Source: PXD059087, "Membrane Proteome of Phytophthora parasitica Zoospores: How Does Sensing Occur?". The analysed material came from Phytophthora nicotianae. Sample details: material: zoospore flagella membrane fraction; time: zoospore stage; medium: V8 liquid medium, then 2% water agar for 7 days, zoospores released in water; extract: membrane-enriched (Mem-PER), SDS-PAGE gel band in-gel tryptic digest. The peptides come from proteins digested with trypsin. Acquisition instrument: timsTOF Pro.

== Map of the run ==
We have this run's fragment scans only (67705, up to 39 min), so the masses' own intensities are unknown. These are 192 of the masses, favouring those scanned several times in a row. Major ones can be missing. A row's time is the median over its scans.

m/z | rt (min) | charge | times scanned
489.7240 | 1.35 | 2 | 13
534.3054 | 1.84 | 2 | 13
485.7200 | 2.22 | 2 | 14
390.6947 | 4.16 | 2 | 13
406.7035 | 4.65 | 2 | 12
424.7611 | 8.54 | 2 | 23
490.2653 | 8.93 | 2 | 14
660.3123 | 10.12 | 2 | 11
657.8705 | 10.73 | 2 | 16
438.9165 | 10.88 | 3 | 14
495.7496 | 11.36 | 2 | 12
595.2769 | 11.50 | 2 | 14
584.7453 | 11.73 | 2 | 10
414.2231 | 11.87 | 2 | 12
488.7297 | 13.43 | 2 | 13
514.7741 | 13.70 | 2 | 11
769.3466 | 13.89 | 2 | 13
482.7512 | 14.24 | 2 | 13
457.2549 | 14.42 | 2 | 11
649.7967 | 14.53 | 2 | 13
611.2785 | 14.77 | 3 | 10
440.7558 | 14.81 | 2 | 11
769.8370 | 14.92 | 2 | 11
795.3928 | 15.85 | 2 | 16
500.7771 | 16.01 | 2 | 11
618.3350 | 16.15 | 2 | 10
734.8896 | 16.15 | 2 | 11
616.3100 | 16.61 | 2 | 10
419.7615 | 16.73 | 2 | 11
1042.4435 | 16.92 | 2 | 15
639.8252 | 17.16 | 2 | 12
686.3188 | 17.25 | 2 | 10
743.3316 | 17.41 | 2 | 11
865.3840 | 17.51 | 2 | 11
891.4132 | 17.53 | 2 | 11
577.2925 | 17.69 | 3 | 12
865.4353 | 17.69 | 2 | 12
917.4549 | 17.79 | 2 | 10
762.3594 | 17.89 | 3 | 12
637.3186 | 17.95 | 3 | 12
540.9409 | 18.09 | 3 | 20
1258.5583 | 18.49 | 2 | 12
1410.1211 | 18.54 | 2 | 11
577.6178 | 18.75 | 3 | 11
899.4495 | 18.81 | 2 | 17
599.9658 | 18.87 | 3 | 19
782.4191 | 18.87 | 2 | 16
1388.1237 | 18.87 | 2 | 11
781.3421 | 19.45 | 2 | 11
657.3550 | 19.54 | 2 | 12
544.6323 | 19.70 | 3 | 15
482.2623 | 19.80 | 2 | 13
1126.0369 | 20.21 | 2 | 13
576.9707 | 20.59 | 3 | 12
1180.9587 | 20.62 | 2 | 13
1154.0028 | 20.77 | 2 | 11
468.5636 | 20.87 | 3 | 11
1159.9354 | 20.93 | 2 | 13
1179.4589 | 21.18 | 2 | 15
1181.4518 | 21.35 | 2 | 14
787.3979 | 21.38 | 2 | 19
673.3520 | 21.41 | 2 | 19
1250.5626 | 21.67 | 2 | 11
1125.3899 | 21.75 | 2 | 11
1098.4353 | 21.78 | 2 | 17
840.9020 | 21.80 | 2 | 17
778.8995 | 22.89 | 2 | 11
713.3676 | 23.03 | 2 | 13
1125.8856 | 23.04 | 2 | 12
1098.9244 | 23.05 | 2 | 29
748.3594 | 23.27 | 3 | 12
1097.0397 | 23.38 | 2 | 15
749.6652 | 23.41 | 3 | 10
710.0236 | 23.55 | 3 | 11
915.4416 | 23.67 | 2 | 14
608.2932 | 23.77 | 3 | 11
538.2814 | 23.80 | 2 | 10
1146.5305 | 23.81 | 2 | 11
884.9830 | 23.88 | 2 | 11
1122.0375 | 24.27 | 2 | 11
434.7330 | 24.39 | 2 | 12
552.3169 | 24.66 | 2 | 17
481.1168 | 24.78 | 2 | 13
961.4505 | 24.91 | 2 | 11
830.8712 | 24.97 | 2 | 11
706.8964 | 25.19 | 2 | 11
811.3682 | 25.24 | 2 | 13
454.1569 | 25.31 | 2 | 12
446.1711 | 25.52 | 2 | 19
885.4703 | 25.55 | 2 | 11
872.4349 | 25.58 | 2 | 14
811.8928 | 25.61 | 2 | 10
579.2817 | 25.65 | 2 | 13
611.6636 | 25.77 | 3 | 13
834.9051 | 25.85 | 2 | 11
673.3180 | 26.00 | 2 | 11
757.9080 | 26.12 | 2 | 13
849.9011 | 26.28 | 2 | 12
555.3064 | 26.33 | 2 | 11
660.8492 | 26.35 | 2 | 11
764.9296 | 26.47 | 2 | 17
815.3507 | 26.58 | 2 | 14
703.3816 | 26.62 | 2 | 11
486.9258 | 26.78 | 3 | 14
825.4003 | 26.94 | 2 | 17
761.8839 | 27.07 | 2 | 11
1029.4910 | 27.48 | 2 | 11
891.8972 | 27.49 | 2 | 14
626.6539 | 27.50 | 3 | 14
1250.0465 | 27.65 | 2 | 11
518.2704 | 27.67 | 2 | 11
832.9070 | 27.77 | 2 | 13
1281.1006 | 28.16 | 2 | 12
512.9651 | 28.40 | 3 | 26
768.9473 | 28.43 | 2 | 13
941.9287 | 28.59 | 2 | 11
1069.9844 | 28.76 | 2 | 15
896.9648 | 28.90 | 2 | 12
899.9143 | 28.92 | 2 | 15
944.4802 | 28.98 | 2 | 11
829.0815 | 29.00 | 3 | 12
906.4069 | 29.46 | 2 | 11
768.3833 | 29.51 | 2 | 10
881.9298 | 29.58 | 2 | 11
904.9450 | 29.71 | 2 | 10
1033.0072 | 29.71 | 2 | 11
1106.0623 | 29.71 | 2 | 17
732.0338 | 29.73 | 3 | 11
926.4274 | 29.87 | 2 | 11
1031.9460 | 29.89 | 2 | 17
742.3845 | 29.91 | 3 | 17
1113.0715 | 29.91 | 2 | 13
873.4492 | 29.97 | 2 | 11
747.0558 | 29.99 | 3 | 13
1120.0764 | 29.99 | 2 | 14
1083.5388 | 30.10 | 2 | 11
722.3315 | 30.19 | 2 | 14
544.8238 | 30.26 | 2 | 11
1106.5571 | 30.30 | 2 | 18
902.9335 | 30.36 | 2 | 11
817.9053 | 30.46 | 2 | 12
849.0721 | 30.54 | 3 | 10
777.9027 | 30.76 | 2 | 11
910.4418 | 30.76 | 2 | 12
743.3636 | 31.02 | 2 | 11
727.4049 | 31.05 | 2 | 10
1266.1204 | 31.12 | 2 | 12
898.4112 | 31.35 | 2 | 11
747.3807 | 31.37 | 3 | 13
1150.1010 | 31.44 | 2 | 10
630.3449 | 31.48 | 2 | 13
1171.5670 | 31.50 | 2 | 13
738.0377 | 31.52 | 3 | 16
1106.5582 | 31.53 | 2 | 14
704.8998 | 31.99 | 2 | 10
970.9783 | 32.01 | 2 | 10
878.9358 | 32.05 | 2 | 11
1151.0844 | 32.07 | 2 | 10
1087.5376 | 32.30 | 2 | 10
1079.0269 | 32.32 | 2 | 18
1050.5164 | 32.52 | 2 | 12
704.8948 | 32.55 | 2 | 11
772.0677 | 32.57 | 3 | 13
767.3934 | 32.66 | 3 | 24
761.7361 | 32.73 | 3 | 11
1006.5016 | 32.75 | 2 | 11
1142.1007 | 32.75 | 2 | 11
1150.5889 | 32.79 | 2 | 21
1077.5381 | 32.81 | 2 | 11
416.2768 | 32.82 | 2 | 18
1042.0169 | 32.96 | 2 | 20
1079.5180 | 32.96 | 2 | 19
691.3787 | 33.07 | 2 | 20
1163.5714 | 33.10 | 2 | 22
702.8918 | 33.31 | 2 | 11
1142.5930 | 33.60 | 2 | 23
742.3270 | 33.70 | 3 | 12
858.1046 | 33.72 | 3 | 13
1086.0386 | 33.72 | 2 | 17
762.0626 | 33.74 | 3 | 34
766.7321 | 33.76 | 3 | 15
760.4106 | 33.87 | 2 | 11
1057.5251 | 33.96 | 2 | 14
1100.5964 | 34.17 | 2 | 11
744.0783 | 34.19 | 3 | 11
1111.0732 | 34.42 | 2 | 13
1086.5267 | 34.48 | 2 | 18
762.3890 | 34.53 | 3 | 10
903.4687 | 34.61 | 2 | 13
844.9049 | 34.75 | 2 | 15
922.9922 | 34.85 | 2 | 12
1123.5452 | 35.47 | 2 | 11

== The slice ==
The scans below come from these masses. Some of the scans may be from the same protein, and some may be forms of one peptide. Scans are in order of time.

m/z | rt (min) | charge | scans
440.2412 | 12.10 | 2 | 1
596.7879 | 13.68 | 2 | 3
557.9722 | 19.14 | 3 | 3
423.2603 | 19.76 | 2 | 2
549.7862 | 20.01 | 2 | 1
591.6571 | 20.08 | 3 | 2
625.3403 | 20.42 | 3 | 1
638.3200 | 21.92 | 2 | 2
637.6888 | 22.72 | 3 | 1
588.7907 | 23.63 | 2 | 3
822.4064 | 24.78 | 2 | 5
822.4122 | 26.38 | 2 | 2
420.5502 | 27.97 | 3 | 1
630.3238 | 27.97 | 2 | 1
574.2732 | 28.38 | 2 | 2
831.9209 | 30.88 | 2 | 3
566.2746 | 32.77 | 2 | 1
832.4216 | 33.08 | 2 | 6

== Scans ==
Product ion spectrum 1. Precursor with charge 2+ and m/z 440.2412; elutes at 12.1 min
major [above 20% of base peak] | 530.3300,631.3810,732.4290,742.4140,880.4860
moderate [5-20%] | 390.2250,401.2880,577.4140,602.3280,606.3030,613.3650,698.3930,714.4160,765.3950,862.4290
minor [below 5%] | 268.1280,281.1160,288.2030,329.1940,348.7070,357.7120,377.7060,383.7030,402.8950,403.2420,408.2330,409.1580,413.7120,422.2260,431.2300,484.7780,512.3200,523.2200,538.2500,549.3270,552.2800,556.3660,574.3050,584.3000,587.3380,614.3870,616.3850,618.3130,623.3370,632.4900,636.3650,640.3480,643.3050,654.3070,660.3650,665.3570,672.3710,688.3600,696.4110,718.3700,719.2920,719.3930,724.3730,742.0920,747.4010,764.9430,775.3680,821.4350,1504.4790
Sequence: M[Oxidation]TTELLR (confidence 0.80)
From: EF-hand domain-containing protein (L914_04147, W2LQQ3), if the peptide is right
Peaks accounted for:
mz,ion
288.2030,y2
401.2880,y3
530.3300,y4
631.3810,y5
732.4290,y6
512.3200,y4-H2O
613.3650,y5-H2O
714.4160,y6-H2O
357.7120,y6-H2O 2+
408.2330,precursor-CH4SO 2+
431.2300,precursor-H2O 2+

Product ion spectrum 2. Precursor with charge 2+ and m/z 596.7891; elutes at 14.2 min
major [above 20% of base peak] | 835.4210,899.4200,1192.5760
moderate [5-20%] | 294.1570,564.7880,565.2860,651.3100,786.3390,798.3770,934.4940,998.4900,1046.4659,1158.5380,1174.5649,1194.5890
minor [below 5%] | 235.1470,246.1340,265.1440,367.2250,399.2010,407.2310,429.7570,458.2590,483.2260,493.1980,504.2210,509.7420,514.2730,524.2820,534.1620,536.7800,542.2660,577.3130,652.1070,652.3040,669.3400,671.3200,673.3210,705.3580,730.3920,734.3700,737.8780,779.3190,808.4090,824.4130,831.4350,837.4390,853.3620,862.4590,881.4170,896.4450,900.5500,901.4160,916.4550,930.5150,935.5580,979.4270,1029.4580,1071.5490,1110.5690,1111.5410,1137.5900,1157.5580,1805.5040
Sequence: GHVTFEDLM[Oxidation]K (confidence 0.99)
From: EF-hand domain-containing protein (L914_04147, W2LQQ3)
Peaks accounted for:
mz,ion
407.2310,y3
651.3100,y5
798.3770,y6
998.4900,y8
294.1570,b3
542.2660,b5
671.3200,b6
786.3390,b7
899.4200,b8
1046.4659,b9
458.2590,y4-CH4SO
734.3700,y6-CH4SO
835.4210,y7-CH4SO
934.4940,y8-CH4SO
1071.5490,y9-CH4SO
881.4170,b8-H2O
564.7880,precursor-CH4SO 2+
1192.5760,precursor
493.1980,internal-TFED

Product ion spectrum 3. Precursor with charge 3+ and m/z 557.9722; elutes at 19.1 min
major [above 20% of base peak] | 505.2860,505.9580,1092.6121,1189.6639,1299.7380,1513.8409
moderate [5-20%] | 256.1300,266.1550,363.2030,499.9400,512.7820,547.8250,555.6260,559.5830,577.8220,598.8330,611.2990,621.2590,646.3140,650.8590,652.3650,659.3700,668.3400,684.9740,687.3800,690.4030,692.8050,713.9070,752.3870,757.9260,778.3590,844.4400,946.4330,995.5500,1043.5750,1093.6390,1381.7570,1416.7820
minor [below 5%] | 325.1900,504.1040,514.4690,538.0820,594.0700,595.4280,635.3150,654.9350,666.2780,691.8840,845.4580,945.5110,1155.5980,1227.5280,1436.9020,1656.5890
Sequence: SAPVQPPPAHSLLETK (confidence 0.99)
From: EF-hand domain-containing protein (L914_04147, W2LQQ3)
Peaks accounted for:
mz,ion
690.4030,y6
995.5500,y9
1092.6121,y10
1189.6639,y11
659.3700,y12 2+
1416.7820,y13
1513.8409,y14
505.2860,y14 3+
256.1300,b3
845.4580,b9
650.8590,y12-NH3 2+
325.1900,internal-PVQ
363.2030,internal-PPPA

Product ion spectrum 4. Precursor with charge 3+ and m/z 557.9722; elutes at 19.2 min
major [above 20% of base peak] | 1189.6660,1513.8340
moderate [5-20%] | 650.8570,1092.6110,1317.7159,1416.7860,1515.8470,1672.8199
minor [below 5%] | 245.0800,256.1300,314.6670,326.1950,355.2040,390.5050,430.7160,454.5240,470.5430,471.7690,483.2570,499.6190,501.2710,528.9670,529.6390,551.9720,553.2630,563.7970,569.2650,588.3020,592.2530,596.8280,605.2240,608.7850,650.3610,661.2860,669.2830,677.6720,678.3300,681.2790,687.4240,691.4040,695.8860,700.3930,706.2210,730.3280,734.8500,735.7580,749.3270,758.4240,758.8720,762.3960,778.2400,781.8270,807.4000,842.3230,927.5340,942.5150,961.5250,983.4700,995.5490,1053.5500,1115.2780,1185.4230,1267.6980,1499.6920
The same precursor as scan 3 and at about the same time. Recurring here: that scan's b3, y9, y10, y11, y13 and y14.
Sequence: SAPVQPPPAHSLLETK (confidence 0.80)
From: EF-hand domain-containing protein (L914_04147, W2LQQ3), if the peptide is right
Peaks accounted for:
mz,ion
995.5490,y9
1092.6110,y10
1189.6660,y11
1317.7159,y12
1416.7860,y13
1513.8340,y14
528.9670,y15 3+
256.1300,b3
355.2040,b4
483.2570,b5
650.3610,y12-H2O 2+
650.8570,y12-NH3 2+
700.3930,y13-NH3 2+
551.9720,precursor-H2O 3+

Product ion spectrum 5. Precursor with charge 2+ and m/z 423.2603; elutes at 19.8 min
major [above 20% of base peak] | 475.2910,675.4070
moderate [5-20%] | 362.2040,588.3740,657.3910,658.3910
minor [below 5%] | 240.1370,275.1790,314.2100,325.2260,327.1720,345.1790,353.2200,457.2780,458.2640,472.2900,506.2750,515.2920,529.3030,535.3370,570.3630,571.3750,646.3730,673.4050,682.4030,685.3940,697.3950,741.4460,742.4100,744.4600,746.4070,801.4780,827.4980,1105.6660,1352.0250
Sequence: GLSLLSQK (confidence 0.99)
From: EF-hand domain-containing protein (L914_04147, W2LQQ3)
Peaks accounted for:
mz,ion
362.2040,y3
475.2910,y4
588.3740,y5
675.4070,y6
345.1790,y3-NH3
457.2780,y4-H2O
458.2640,y4-NH3
570.3630,y5-H2O
657.3910,y6-H2O
240.1370,b3-H2O
353.2200,b4-H2O
314.2100,internal-LSL

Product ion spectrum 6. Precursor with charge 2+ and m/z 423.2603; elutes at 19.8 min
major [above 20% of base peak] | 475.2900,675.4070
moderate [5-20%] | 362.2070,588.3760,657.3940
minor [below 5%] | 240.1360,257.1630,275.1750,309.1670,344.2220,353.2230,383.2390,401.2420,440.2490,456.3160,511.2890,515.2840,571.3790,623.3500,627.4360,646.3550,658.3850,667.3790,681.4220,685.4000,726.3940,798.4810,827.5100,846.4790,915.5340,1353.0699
The same precursor as scan 5 and at about the same time. Recurring here: that scan's y3, y4, y5 and y6.
Sequence: GLSLLSQK (confidence 0.99)
From: EF-hand domain-containing protein (L914_04147, W2LQQ3)
Peaks accounted for:
mz,ion
275.1750,y2
362.2070,y3
475.2900,y4
588.3760,y5
675.4070,y6
257.1630,y2-H2O
657.3940,y6-H2O
658.3850,y6-NH3
240.1360,b3-H2O
353.2230,b4-H2O
401.2420,internal-SLLS

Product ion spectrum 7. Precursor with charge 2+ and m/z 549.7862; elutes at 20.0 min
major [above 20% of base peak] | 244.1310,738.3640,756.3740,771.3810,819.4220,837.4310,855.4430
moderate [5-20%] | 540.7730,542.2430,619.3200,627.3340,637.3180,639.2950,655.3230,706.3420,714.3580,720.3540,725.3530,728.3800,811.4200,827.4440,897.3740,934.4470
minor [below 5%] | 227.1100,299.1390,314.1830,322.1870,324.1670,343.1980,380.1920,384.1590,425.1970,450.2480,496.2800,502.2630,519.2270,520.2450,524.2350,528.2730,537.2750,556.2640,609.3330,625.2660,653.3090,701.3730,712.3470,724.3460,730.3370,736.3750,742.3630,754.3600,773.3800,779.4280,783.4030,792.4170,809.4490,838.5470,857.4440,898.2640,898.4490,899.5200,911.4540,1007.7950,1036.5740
Sequence: VHSMSITVPQ (confidence 0.99)
From: EF-hand domain-containing protein (L914_04147, W2LQQ3)
Peaks accounted for:
mz,ion
244.1310,y2
343.1980,y3
324.1670,b3
542.2430,b5
655.3230,b6
756.3740,b7
855.4430,b8
627.3340,y6-NH3
524.2350,b5-H2O
637.3180,b6-H2O
738.3640,b7-H2O
837.4310,b8-H2O
728.3800,a7
827.4440,a8
540.7730,precursor-H2O 2+
Another precursor seems to contribute: YYGYTGAFR, 2+, precursor 549.26. Ions: y2 322.1870, b3 384.1590, y4 450.2480, y6 714.3580, y7 771.3810, y8 934.4470

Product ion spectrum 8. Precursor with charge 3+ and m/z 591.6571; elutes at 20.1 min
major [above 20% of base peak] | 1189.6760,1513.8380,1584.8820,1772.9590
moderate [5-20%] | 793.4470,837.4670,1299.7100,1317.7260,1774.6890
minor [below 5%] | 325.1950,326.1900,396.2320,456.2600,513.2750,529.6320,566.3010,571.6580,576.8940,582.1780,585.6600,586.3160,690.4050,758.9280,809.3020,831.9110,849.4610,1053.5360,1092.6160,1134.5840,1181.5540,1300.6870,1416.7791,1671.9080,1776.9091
Relative to scan 3, the neutral mass is about 101.05 Da heavier. Recurring here: scan 3's y6, y10, y11, y13 and y14.
Sequence: TSAPVQPPPAHSLLETK (confidence 0.99)
From: EF-hand domain-containing protein (L914_04147, W2LQQ3)
Peaks accounted for:
mz,ion
690.4050,y6
1092.6160,y10
1189.6760,y11
1317.7260,y12
1416.7791,y13
1513.8380,y14
1584.8820,y15
1671.9080,y16
586.3160,y11-H2O 2+
1299.7100,y12-H2O
1300.6870,y12-NH3
566.3010,b6-H2O
585.6600,precursor-H2O 3+
1772.9590,precursor

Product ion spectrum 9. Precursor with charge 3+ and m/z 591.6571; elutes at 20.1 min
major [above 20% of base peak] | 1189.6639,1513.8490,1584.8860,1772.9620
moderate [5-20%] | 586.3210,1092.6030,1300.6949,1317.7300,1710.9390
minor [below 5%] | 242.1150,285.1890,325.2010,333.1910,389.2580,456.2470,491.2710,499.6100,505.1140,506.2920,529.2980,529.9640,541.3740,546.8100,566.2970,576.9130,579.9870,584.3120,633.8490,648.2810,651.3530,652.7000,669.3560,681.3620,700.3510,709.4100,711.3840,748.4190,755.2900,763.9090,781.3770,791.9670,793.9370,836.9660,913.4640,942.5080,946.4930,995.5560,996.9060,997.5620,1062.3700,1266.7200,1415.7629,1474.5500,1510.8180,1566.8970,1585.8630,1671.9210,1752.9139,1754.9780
Same precursor as scan 8 and at about the same time. Recurring here: that scan's y10, y11, y12, y14, y15 and y16.
Sequence: TSAPVQPPPAHSLLETK (confidence 0.99)
From: EF-hand domain-containing protein (L914_04147, W2LQQ3)
Peaks accounted for:
mz,ion
995.5560,y9
1092.6030,y10
546.8100,y10 2+
1189.6639,y11
1317.7300,y12
1513.8490,y14
1584.8860,y15
1671.9210,y16
456.2470,b5
584.3120,b6
681.3620,b7
946.4930,b10
586.3210,y11-H2O 2+
1300.6949,y12-NH3
748.4190,y14-H2O 2+
1566.8970,y15-H2O
242.1150,b3-H2O
566.2970,b6-H2O
1772.9620,precursor

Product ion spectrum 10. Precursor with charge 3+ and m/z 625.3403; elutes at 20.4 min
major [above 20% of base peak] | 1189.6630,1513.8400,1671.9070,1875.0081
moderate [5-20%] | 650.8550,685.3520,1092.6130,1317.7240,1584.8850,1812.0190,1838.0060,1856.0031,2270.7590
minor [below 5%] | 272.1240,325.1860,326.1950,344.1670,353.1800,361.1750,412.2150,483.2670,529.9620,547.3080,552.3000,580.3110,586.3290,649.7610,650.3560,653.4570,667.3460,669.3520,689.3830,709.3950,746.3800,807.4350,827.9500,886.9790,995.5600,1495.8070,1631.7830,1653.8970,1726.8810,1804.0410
Relative to scan 8, this peptide measures about 101.05 Da heavier. The peaks in common include scan 8's y10, y11, y12, y14, y15 and y16.
Sequence: TTSAPVQPPPAHSLLETK (confidence 0.90)
From: EF-hand domain-containing protein (L914_04147, W2LQQ3)
Peaks accounted for:
mz,ion
995.5600,y9
1092.6130,y10
1189.6630,y11
1317.7240,y12
1513.8400,y14
1584.8850,y15
1671.9070,y16
886.9790,y17 2+
361.1750,b4
685.3520,b7
586.3290,y11-H2O 2+
650.3560,y12-H2O 2+
650.8550,y12-NH3 2+
1495.8070,y14-H2O
1653.8970,y16-H2O
827.9500,y16-NH3 2+
272.1240,b3-H2O
667.3460,b7-H2O
325.1860,internal-PVQ

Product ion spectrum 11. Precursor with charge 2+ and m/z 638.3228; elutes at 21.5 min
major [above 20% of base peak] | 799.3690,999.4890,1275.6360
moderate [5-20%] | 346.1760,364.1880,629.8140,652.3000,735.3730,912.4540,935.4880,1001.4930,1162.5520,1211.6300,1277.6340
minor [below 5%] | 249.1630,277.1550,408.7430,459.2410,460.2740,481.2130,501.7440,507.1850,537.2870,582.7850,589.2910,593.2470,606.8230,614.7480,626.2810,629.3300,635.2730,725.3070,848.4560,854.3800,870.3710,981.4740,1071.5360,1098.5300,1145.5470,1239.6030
Sequence: LYSIFDM[Oxidation]DKK (confidence 0.99)
From: EF-hand domain-containing protein (L914_04147, W2LQQ3)
Peaks accounted for:
mz,ion
652.3000,y5
799.3690,y6
912.4540,y7
999.4890,y8
1162.5520,y9
277.1550,b2
364.1880,b3
635.2730,y5-NH3
735.3730,y6-CH4SO
848.4560,y7-CH4SO
935.4880,y8-CH4SO
981.4740,y8-H2O
346.1760,b3-H2O
249.1630,a2
629.8140,precursor-NH3 2+
1275.6360,precursor

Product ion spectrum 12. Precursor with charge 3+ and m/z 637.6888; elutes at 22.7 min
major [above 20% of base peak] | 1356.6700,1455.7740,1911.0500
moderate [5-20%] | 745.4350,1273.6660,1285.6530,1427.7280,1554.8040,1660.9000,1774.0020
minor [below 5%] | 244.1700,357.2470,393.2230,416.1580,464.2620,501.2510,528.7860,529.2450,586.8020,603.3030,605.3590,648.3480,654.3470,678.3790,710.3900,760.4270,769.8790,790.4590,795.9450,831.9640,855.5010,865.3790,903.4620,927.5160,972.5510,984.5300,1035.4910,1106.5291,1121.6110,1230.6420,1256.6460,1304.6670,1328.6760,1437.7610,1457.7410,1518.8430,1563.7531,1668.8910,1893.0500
Sequence: HLAAVLGQHENDAVVIPK (confidence 0.99)
From: EF-hand domain-containing protein (L914_04147, W2LQQ3)
Peaks accounted for:
mz,ion
244.1700,y2
357.2470,y3
855.5010,y8
984.5300,y9
1121.6110,y10
710.3900,y13 2+
1518.8430,y14
1660.9000,y16
1774.0020,y17
393.2230,b4
790.4590,b8
927.5160,b9
464.2620,b9 2+
528.7860,b10 2+
1285.6530,b12
1356.6700,b13
1554.8040,b15
1328.6760,a13
1911.0500,precursor

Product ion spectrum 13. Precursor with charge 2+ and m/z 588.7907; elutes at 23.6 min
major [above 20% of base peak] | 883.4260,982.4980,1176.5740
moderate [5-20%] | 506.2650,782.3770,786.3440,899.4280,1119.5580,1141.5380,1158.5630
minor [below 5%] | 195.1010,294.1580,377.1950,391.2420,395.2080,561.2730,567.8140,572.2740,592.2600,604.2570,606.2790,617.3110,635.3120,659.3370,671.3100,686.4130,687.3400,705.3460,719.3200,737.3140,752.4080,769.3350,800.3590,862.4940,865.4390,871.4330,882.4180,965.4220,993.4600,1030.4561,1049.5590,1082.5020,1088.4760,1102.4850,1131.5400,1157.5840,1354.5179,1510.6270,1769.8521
Compared with scan 2, this peptide measures about 16.00 Da lighter. Shared peaks include scan 2's b3, b6, b7 and b8. Moved by the same mass: that scan's b9 to 1030.4561, y3 to 391.2420, y5 to 635.3120, y6 to 782.3770, y8 to 982.4980.
Sequence: GHVTFEDLMK (confidence 0.99)
From: EF-hand domain-containing protein (L914_04147, W2LQQ3)
Peaks accounted for:
mz,ion
391.2420,y3
506.2650,y4
635.3120,y5
782.3770,y6
883.4260,y7
982.4980,y8
1119.5580,y9
294.1580,b3
395.2080,b4
671.3100,b6
786.3440,b7
899.4280,b8
1030.4561,b9
377.1950,b4-H2O
871.4330,a8
1176.5740,precursor

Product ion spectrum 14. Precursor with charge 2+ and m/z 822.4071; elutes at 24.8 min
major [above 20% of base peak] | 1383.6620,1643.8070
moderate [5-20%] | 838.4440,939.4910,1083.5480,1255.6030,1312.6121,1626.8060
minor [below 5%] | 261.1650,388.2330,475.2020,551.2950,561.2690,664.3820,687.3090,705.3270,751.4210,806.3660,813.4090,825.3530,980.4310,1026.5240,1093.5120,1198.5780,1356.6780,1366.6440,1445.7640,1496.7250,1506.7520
Sequence: FLAGGDGSTSSLYVNR (confidence 0.99)
From: EF-hand domain-containing protein (L914_04147, W2LQQ3)
Peaks accounted for:
mz,ion
388.2330,y3
551.2950,y4
664.3820,y5
751.4210,y6
838.4440,y7
939.4910,y8
1026.5240,y9
1083.5480,y10
1198.5780,y11
1255.6030,y12
1312.6121,y13
1383.6620,y14
1496.7250,y15
561.2690,b6
705.3270,b8
806.3660,b9
980.4310,b11
1093.5120,b12
1366.6440,y14-NH3
687.3090,b8-H2O
813.4090,precursor-H2O 2+
1643.8070,precursor

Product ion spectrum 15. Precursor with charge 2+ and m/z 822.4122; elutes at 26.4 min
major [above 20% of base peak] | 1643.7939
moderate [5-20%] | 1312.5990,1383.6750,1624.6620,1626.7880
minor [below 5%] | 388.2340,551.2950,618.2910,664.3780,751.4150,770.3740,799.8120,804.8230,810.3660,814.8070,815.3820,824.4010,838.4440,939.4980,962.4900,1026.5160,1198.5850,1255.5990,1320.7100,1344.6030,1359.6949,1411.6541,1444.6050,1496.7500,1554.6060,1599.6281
Same precursor as scan 14, but 2 min later. Recurring here: that scan's y7, y8, y9, y11, y12, y13, y14 and y15.
Sequence: FLAGGDGSTSSLYVNR (confidence 0.99)
From: EF-hand domain-containing protein (L914_04147, W2LQQ3)
Peaks accounted for:
mz,ion
388.2340,y3
551.2950,y4
664.3780,y5
751.4150,y6
838.4440,y7
939.4980,y8
1026.5160,y9
1198.5850,y11
1255.5990,y12
1312.5990,y13
1383.6750,y14
1496.7500,y15
618.2910,b7

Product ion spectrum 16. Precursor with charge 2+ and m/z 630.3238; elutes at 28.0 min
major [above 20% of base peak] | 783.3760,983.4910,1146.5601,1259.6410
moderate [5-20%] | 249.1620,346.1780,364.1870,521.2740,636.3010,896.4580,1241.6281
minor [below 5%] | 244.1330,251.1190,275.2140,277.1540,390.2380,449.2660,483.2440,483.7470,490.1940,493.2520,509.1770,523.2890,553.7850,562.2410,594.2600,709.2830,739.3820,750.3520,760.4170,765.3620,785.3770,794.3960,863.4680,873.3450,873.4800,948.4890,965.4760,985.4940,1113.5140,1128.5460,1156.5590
Compared with scan 11, the neutral mass is about 16.00 Da lighter. Recurring here: that scan's b2 and b3. Shifted by that mass: that scan's y5 to 636.3010, y6 to 783.3760, y7 to 896.4580, y8 to 983.4910, y9 to 1146.5601.
Sequence: LYSIFDMDKK (confidence 0.99)
From: EF-hand domain-containing protein (L914_04147, W2LQQ3)
Peaks accounted for:
mz,ion
390.2380,y3
521.2740,y4
636.3010,y5
783.3760,y6
896.4580,y7
983.4910,y8
1146.5601,y9
277.1540,b2
364.1870,b3
1113.5140,b9
765.3620,y6-H2O
965.4760,y8-H2O
483.2440,y8-H2O 2+
1128.5460,y9-H2O
346.1780,b3-H2O
249.1620,a2
1259.6410,precursor
490.1940,internal-DMDK

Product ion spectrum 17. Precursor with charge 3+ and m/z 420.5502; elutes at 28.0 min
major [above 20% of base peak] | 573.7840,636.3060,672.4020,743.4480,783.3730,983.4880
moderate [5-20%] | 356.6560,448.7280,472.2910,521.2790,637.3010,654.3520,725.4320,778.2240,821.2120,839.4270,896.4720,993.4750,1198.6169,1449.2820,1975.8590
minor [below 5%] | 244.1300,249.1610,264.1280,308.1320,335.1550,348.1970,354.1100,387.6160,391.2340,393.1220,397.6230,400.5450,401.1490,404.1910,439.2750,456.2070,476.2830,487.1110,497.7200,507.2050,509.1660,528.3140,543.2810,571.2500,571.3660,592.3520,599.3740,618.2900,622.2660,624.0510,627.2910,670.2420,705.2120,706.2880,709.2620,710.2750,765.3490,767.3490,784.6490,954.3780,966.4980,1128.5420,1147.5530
The same neutral mass as scan 16, at another charge and at about the same time. Shared peaks include scan 16's y4, y5, y6, y7 and y8.
Sequence: LYSIFDMDKK (confidence 0.99)
From: EF-hand domain-containing protein (L914_04147, W2LQQ3)
Peaks accounted for:
mz,ion
521.2790,y4
636.3060,y5
783.3730,y6
896.4720,y7
448.7280,y7 2+
983.4880,y8
573.7840,y9 2+
618.2900,y5-H2O
765.3490,y6-H2O
1128.5420,y9-H2O
249.1610,a2
244.1300,internal-DK
348.1970,internal-SIF

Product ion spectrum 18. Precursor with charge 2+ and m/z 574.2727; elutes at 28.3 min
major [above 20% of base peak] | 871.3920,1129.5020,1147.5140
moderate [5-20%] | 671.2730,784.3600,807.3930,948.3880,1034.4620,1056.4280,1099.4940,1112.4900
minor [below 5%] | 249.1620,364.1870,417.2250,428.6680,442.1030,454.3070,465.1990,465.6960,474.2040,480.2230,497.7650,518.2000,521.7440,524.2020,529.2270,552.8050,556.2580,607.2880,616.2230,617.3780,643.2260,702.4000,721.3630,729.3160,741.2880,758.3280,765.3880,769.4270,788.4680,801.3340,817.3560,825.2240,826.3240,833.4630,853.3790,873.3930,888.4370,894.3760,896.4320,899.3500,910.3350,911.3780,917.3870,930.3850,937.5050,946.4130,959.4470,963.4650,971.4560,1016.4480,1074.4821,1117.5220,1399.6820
Against scan 11, the neutral mass is about 128.10 Da lighter. The peaks in common include that scan's b3. Moved by the same mass: scan 11's y5 to 524.2020 (y4 here), y6 to 671.2730 (y5 here), y7 to 784.3600 (y6 here), y8 to 871.3920 (y7 here), y9 to 1034.4620 (y8 here).
Sequence: LYSIFDM[Oxidation]DK (confidence 0.99)
From: EF-hand domain-containing protein (L914_04147, W2LQQ3)
Peaks accounted for:
mz,ion
524.2020,y4
671.2730,y5
784.3600,y6
871.3920,y7
1034.4620,y8
364.1870,b3
807.3930,y7-CH4SO
853.3790,y7-H2O
1016.4480,y8-H2O
721.3630,b6-H2O
249.1620,a2

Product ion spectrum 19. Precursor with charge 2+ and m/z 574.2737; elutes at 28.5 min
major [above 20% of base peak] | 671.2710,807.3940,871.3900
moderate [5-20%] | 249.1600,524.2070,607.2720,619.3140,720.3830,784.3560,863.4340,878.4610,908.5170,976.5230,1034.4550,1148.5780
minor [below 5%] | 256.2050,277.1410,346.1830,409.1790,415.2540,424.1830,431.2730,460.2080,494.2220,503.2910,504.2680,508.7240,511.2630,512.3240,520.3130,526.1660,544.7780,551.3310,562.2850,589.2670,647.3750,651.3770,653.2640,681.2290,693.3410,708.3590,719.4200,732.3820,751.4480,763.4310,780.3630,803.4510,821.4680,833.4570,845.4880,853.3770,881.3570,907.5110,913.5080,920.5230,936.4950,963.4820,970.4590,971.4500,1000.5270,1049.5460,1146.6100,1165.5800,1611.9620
The same precursor as scan 18 and at about the same time. The peaks in common include scan 18's y4, y5, y6, y7 and y8.
Sequence: LYSIFDM[Oxidation]DK (confidence 0.99)
From: EF-hand domain-containing protein (L914_04147, W2LQQ3)
Peaks accounted for:
mz,ion
409.1790,y3
524.2070,y4
671.2710,y5
784.3560,y6
871.3900,y7
1034.4550,y8
460.2080,y4-CH4SO
607.2720,y5-CH4SO
653.2640,y5-H2O
807.3940,y7-CH4SO
853.3770,y7-H2O
970.4590,y8-CH4SO
508.7240,y8-H2O 2+
346.1830,b3-H2O
249.1600,a2

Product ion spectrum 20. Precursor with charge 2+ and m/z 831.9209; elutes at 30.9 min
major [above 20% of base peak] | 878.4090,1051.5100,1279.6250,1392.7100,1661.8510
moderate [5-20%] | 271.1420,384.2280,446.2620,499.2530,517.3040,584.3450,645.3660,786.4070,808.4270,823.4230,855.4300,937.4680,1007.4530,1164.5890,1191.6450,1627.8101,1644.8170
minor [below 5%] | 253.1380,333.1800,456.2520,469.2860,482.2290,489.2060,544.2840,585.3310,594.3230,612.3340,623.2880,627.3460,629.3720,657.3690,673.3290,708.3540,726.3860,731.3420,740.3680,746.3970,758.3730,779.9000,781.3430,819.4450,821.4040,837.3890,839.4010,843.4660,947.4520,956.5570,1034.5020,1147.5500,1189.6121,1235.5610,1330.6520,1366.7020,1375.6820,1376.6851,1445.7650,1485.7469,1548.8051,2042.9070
Sequence: NGVIDLNEYQALDAK (confidence 0.99)
From: EF-hand domain-containing protein (L914_04147, W2LQQ3)
Peaks accounted for:
mz,ion
333.1800,y3
446.2620,y4
517.3040,y5
645.3660,y6
808.4270,y7
937.4680,y8
1051.5100,y9
1164.5890,y10
1279.6250,y11
1392.7100,y12
746.3970,y13 2+
1548.8051,y14
271.1420,b3
384.2280,b4
499.2530,b5
612.3340,b6
726.3860,b7
855.4300,b8
1330.6520,b12
627.3460,y6-H2O
1034.5020,y9-NH3
1147.5500,y10-NH3
1375.6820,y12-NH3
482.2290,b5-NH3
594.3230,b6-H2O
584.3450,a6
823.4230,precursor-NH3 2+
456.2520,internal-IDLN
1376.6851,y12-NH3 13C
Another precursor seems to contribute: AILMDLEPGTM[Oxidation]DSVR, 2+, precursor 832.41. Ions: b5 544.2840, y5 623.2880, b6 657.3690, b7 786.4070, y8 878.4090, y9 1007.4530, y11 1235.5610

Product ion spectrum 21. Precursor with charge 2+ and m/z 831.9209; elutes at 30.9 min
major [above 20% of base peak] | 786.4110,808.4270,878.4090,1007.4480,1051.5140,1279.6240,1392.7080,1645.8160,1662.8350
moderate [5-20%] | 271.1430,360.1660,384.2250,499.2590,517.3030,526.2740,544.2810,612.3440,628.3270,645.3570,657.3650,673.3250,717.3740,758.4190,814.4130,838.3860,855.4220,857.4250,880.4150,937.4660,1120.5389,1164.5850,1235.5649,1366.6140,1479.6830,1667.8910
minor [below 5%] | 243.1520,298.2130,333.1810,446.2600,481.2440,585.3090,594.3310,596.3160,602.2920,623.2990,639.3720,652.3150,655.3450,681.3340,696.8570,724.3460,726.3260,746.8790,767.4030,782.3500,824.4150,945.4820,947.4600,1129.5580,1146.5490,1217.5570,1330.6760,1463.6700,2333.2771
Same precursor as scan 20 and at about the same time. Recurring here: scan 20's y5, y6, y7, y8, y9, y10, y11 and y12.
Sequence: NGVIDLNEYQALDAK (confidence 0.99)
From: EF-hand domain-containing protein (L914_04147, W2LQQ3)
Peaks accounted for:
mz,ion
333.1810,y3
446.2600,y4
517.3030,y5
645.3570,y6
808.4270,y7
937.4660,y8
1051.5140,y9
1164.5850,y10
1279.6240,y11
1392.7080,y12
696.8570,y12 2+
271.1430,b3
384.2250,b4
499.2590,b5
612.3440,b6
855.4220,b8
1146.5490,b10
1217.5570,b11
1330.6760,b12
628.3270,y6-NH3
481.2440,b5-H2O
594.3310,b6-H2O
838.3860,b8-NH3
1662.8350,precursor
Another precursor seems to contribute: AILMDLEPGTM[Oxidation]DSVR, 2+, precursor 832.41. Ions: b3 298.2130, b5 544.2810, b6 657.3650, b7 786.4110, y8 878.4090, y9 1007.4480, y10 1120.5389, y11 1235.5649, y12 1366.6140, y13 1479.6830

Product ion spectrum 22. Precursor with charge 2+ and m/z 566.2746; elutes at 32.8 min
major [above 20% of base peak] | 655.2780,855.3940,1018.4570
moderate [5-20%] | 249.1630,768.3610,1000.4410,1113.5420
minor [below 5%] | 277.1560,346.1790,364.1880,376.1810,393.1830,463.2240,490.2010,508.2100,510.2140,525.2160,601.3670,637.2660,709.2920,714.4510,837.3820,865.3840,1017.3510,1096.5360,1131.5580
Against scan 18, this peptide measures about 16.00 Da lighter. The peaks in common include scan 18's b3. Shifted by that mass: that scan's y4 to 508.2100, y5 to 655.2780, y6 to 768.3610, y7 to 855.3940, y8 to 1018.4570.
Sequence: LYSIFDMDK (confidence 0.99)
From: EF-hand domain-containing protein (L914_04147, W2LQQ3)
Peaks accounted for:
mz,ion
393.1830,y3
508.2100,y4
655.2780,y5
768.3610,y6
855.3940,y7
1018.4570,y8
277.1560,b2
364.1880,b3
490.2010,y4-H2O
637.2660,y5-H2O
837.3820,y7-H2O
1000.4410,y8-H2O
346.1790,b3-H2O
249.1630,a2
463.2240,internal-SIFD

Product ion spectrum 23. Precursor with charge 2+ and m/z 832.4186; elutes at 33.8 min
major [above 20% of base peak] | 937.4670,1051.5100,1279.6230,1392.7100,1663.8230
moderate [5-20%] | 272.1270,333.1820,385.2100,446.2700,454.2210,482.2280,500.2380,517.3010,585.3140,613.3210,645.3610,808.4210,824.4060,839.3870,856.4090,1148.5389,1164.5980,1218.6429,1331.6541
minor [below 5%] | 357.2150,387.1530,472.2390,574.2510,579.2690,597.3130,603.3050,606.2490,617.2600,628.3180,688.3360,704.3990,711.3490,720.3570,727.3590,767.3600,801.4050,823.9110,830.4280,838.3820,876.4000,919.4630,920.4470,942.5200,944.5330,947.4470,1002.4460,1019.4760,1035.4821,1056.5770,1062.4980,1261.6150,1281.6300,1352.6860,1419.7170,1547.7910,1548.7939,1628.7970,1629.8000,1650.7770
Against scan 20, the neutral mass is about 1.00 Da heavier. Shared peaks include scan 20's y6, y7, y8, y9, y10, y11, y12 and y14. Moved by the same mass: scan 20's b5 to 500.2380, b6 to 613.3210, b8 to 856.4090, b12 to 1331.6541.
Sequence: N[Deamidated]GVIDLNEYQALDAK (confidence 0.98)
From: EF-hand domain-containing protein (L914_04147, W2LQQ3)
Peaks accounted for:
mz,ion
333.1820,y3
517.3010,y5
645.3610,y6
808.4210,y7
937.4670,y8
1051.5100,y9
1164.5980,y10
1279.6230,y11
1392.7100,y12
1548.7939,y14
272.1270,b3
385.2100,b4
500.2380,b5
613.3210,b6
727.3590,b7
856.4090,b8
1019.4760,b9
1331.6541,b12
919.4630,y8-H2O
920.4470,y8-NH3
1261.6150,y11-H2O
688.3360,y12-NH3 2+
482.2280,b5-H2O
839.3870,b8-NH3
1002.4460,b9-NH3
357.2150,a4
472.2390,a5
823.9110,precursor-NH3 2+
1663.8230,precursor

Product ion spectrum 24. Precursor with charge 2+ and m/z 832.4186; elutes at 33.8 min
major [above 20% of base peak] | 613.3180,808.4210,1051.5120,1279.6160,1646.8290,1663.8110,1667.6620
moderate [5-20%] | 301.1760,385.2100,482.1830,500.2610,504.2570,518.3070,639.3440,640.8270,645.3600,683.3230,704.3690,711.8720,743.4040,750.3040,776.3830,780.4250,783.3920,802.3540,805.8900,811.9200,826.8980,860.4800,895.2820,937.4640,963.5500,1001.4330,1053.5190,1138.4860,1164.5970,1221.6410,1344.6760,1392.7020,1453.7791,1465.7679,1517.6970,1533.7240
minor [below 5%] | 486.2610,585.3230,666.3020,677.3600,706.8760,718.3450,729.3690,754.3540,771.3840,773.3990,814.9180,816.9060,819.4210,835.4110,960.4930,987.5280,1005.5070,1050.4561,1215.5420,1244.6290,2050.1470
Same precursor as scan 23 and at about the same time. Recurring here: that scan's b6, y6, y7, y8, y9, y10, y11 and y12.
Sequence: N[Deamidated]GVIDLNEYQALDAK (confidence 0.95)
From: EF-hand domain-containing protein (L914_04147, W2LQQ3)
Peaks accounted for:
mz,ion
645.3600,y6
808.4210,y7
937.4640,y8
1051.5120,y9
1164.5970,y10
1279.6160,y11
1392.7020,y12
385.2100,b4
613.3180,b6
1517.6970,b14
585.3230,a6
1663.8110,precursor

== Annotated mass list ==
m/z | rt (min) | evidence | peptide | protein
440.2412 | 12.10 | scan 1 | M[Oxidation]TTELLR (uncertain) | EF-hand domain-containing protein (W2LQQ3), if the peptide is right
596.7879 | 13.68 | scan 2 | GHVTFEDLM[Oxidation]K | EF-hand domain-containing protein (W2LQQ3)
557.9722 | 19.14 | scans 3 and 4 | SAPVQPPPAHSLLETK | EF-hand domain-containing protein (W2LQQ3)
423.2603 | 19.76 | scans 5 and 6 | GLSLLSQK | EF-hand domain-containing protein (W2LQQ3)
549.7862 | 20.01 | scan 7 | VHSMSITVPQ | EF-hand domain-containing protein (W2LQQ3)
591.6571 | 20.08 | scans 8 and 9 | TSAPVQPPPAHSLLETK | EF-hand domain-containing protein (W2LQQ3)
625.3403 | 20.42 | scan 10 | TTSAPVQPPPAHSLLETK | EF-hand domain-containing protein (W2LQQ3)
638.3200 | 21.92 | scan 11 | LYSIFDM[Oxidation]DKK | EF-hand domain-containing protein (W2LQQ3)
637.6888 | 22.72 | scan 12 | HLAAVLGQHENDAVVIPK | EF-hand domain-containing protein (W2LQQ3)
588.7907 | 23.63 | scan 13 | GHVTFEDLMK | EF-hand domain-containing protein (W2LQQ3)
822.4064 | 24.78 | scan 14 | FLAGGDGSTSSLYVNR | EF-hand domain-containing protein (W2LQQ3)
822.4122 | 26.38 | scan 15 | FLAGGDGSTSSLYVNR | EF-hand domain-containing protein (W2LQQ3)
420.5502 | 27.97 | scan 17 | LYSIFDMDKK | EF-hand domain-containing protein (W2LQQ3)
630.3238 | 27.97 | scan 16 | LYSIFDMDKK | EF-hand domain-containing protein (W2LQQ3)
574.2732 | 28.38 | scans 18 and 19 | LYSIFDM[Oxidation]DK | EF-hand domain-containing protein (W2LQQ3)
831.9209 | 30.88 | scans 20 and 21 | NGVIDLNEYQALDAK | EF-hand domain-containing protein (W2LQQ3)
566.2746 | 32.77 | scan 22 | LYSIFDMDK | EF-hand domain-containing protein (W2LQQ3)
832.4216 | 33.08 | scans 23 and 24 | N[Deamidated]GVIDLNEYQALDAK | EF-hand domain-containing protein (W2LQQ3)

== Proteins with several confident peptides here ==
- Scans 2, 3, 5, 6, 7, 8, 9, 10, 11, 12, 13, 14, 15, 16, 17, 18, 19, 20, 21, 22, 23 and 24: 11 peptides of EF-hand domain-containing protein (L914_04147, W2LQQ3). These scans cover residues 48-65, 86-103, 109-152, 218-232 and 254-263 of its 263 residues. Scans 1 and 4 may belong here too.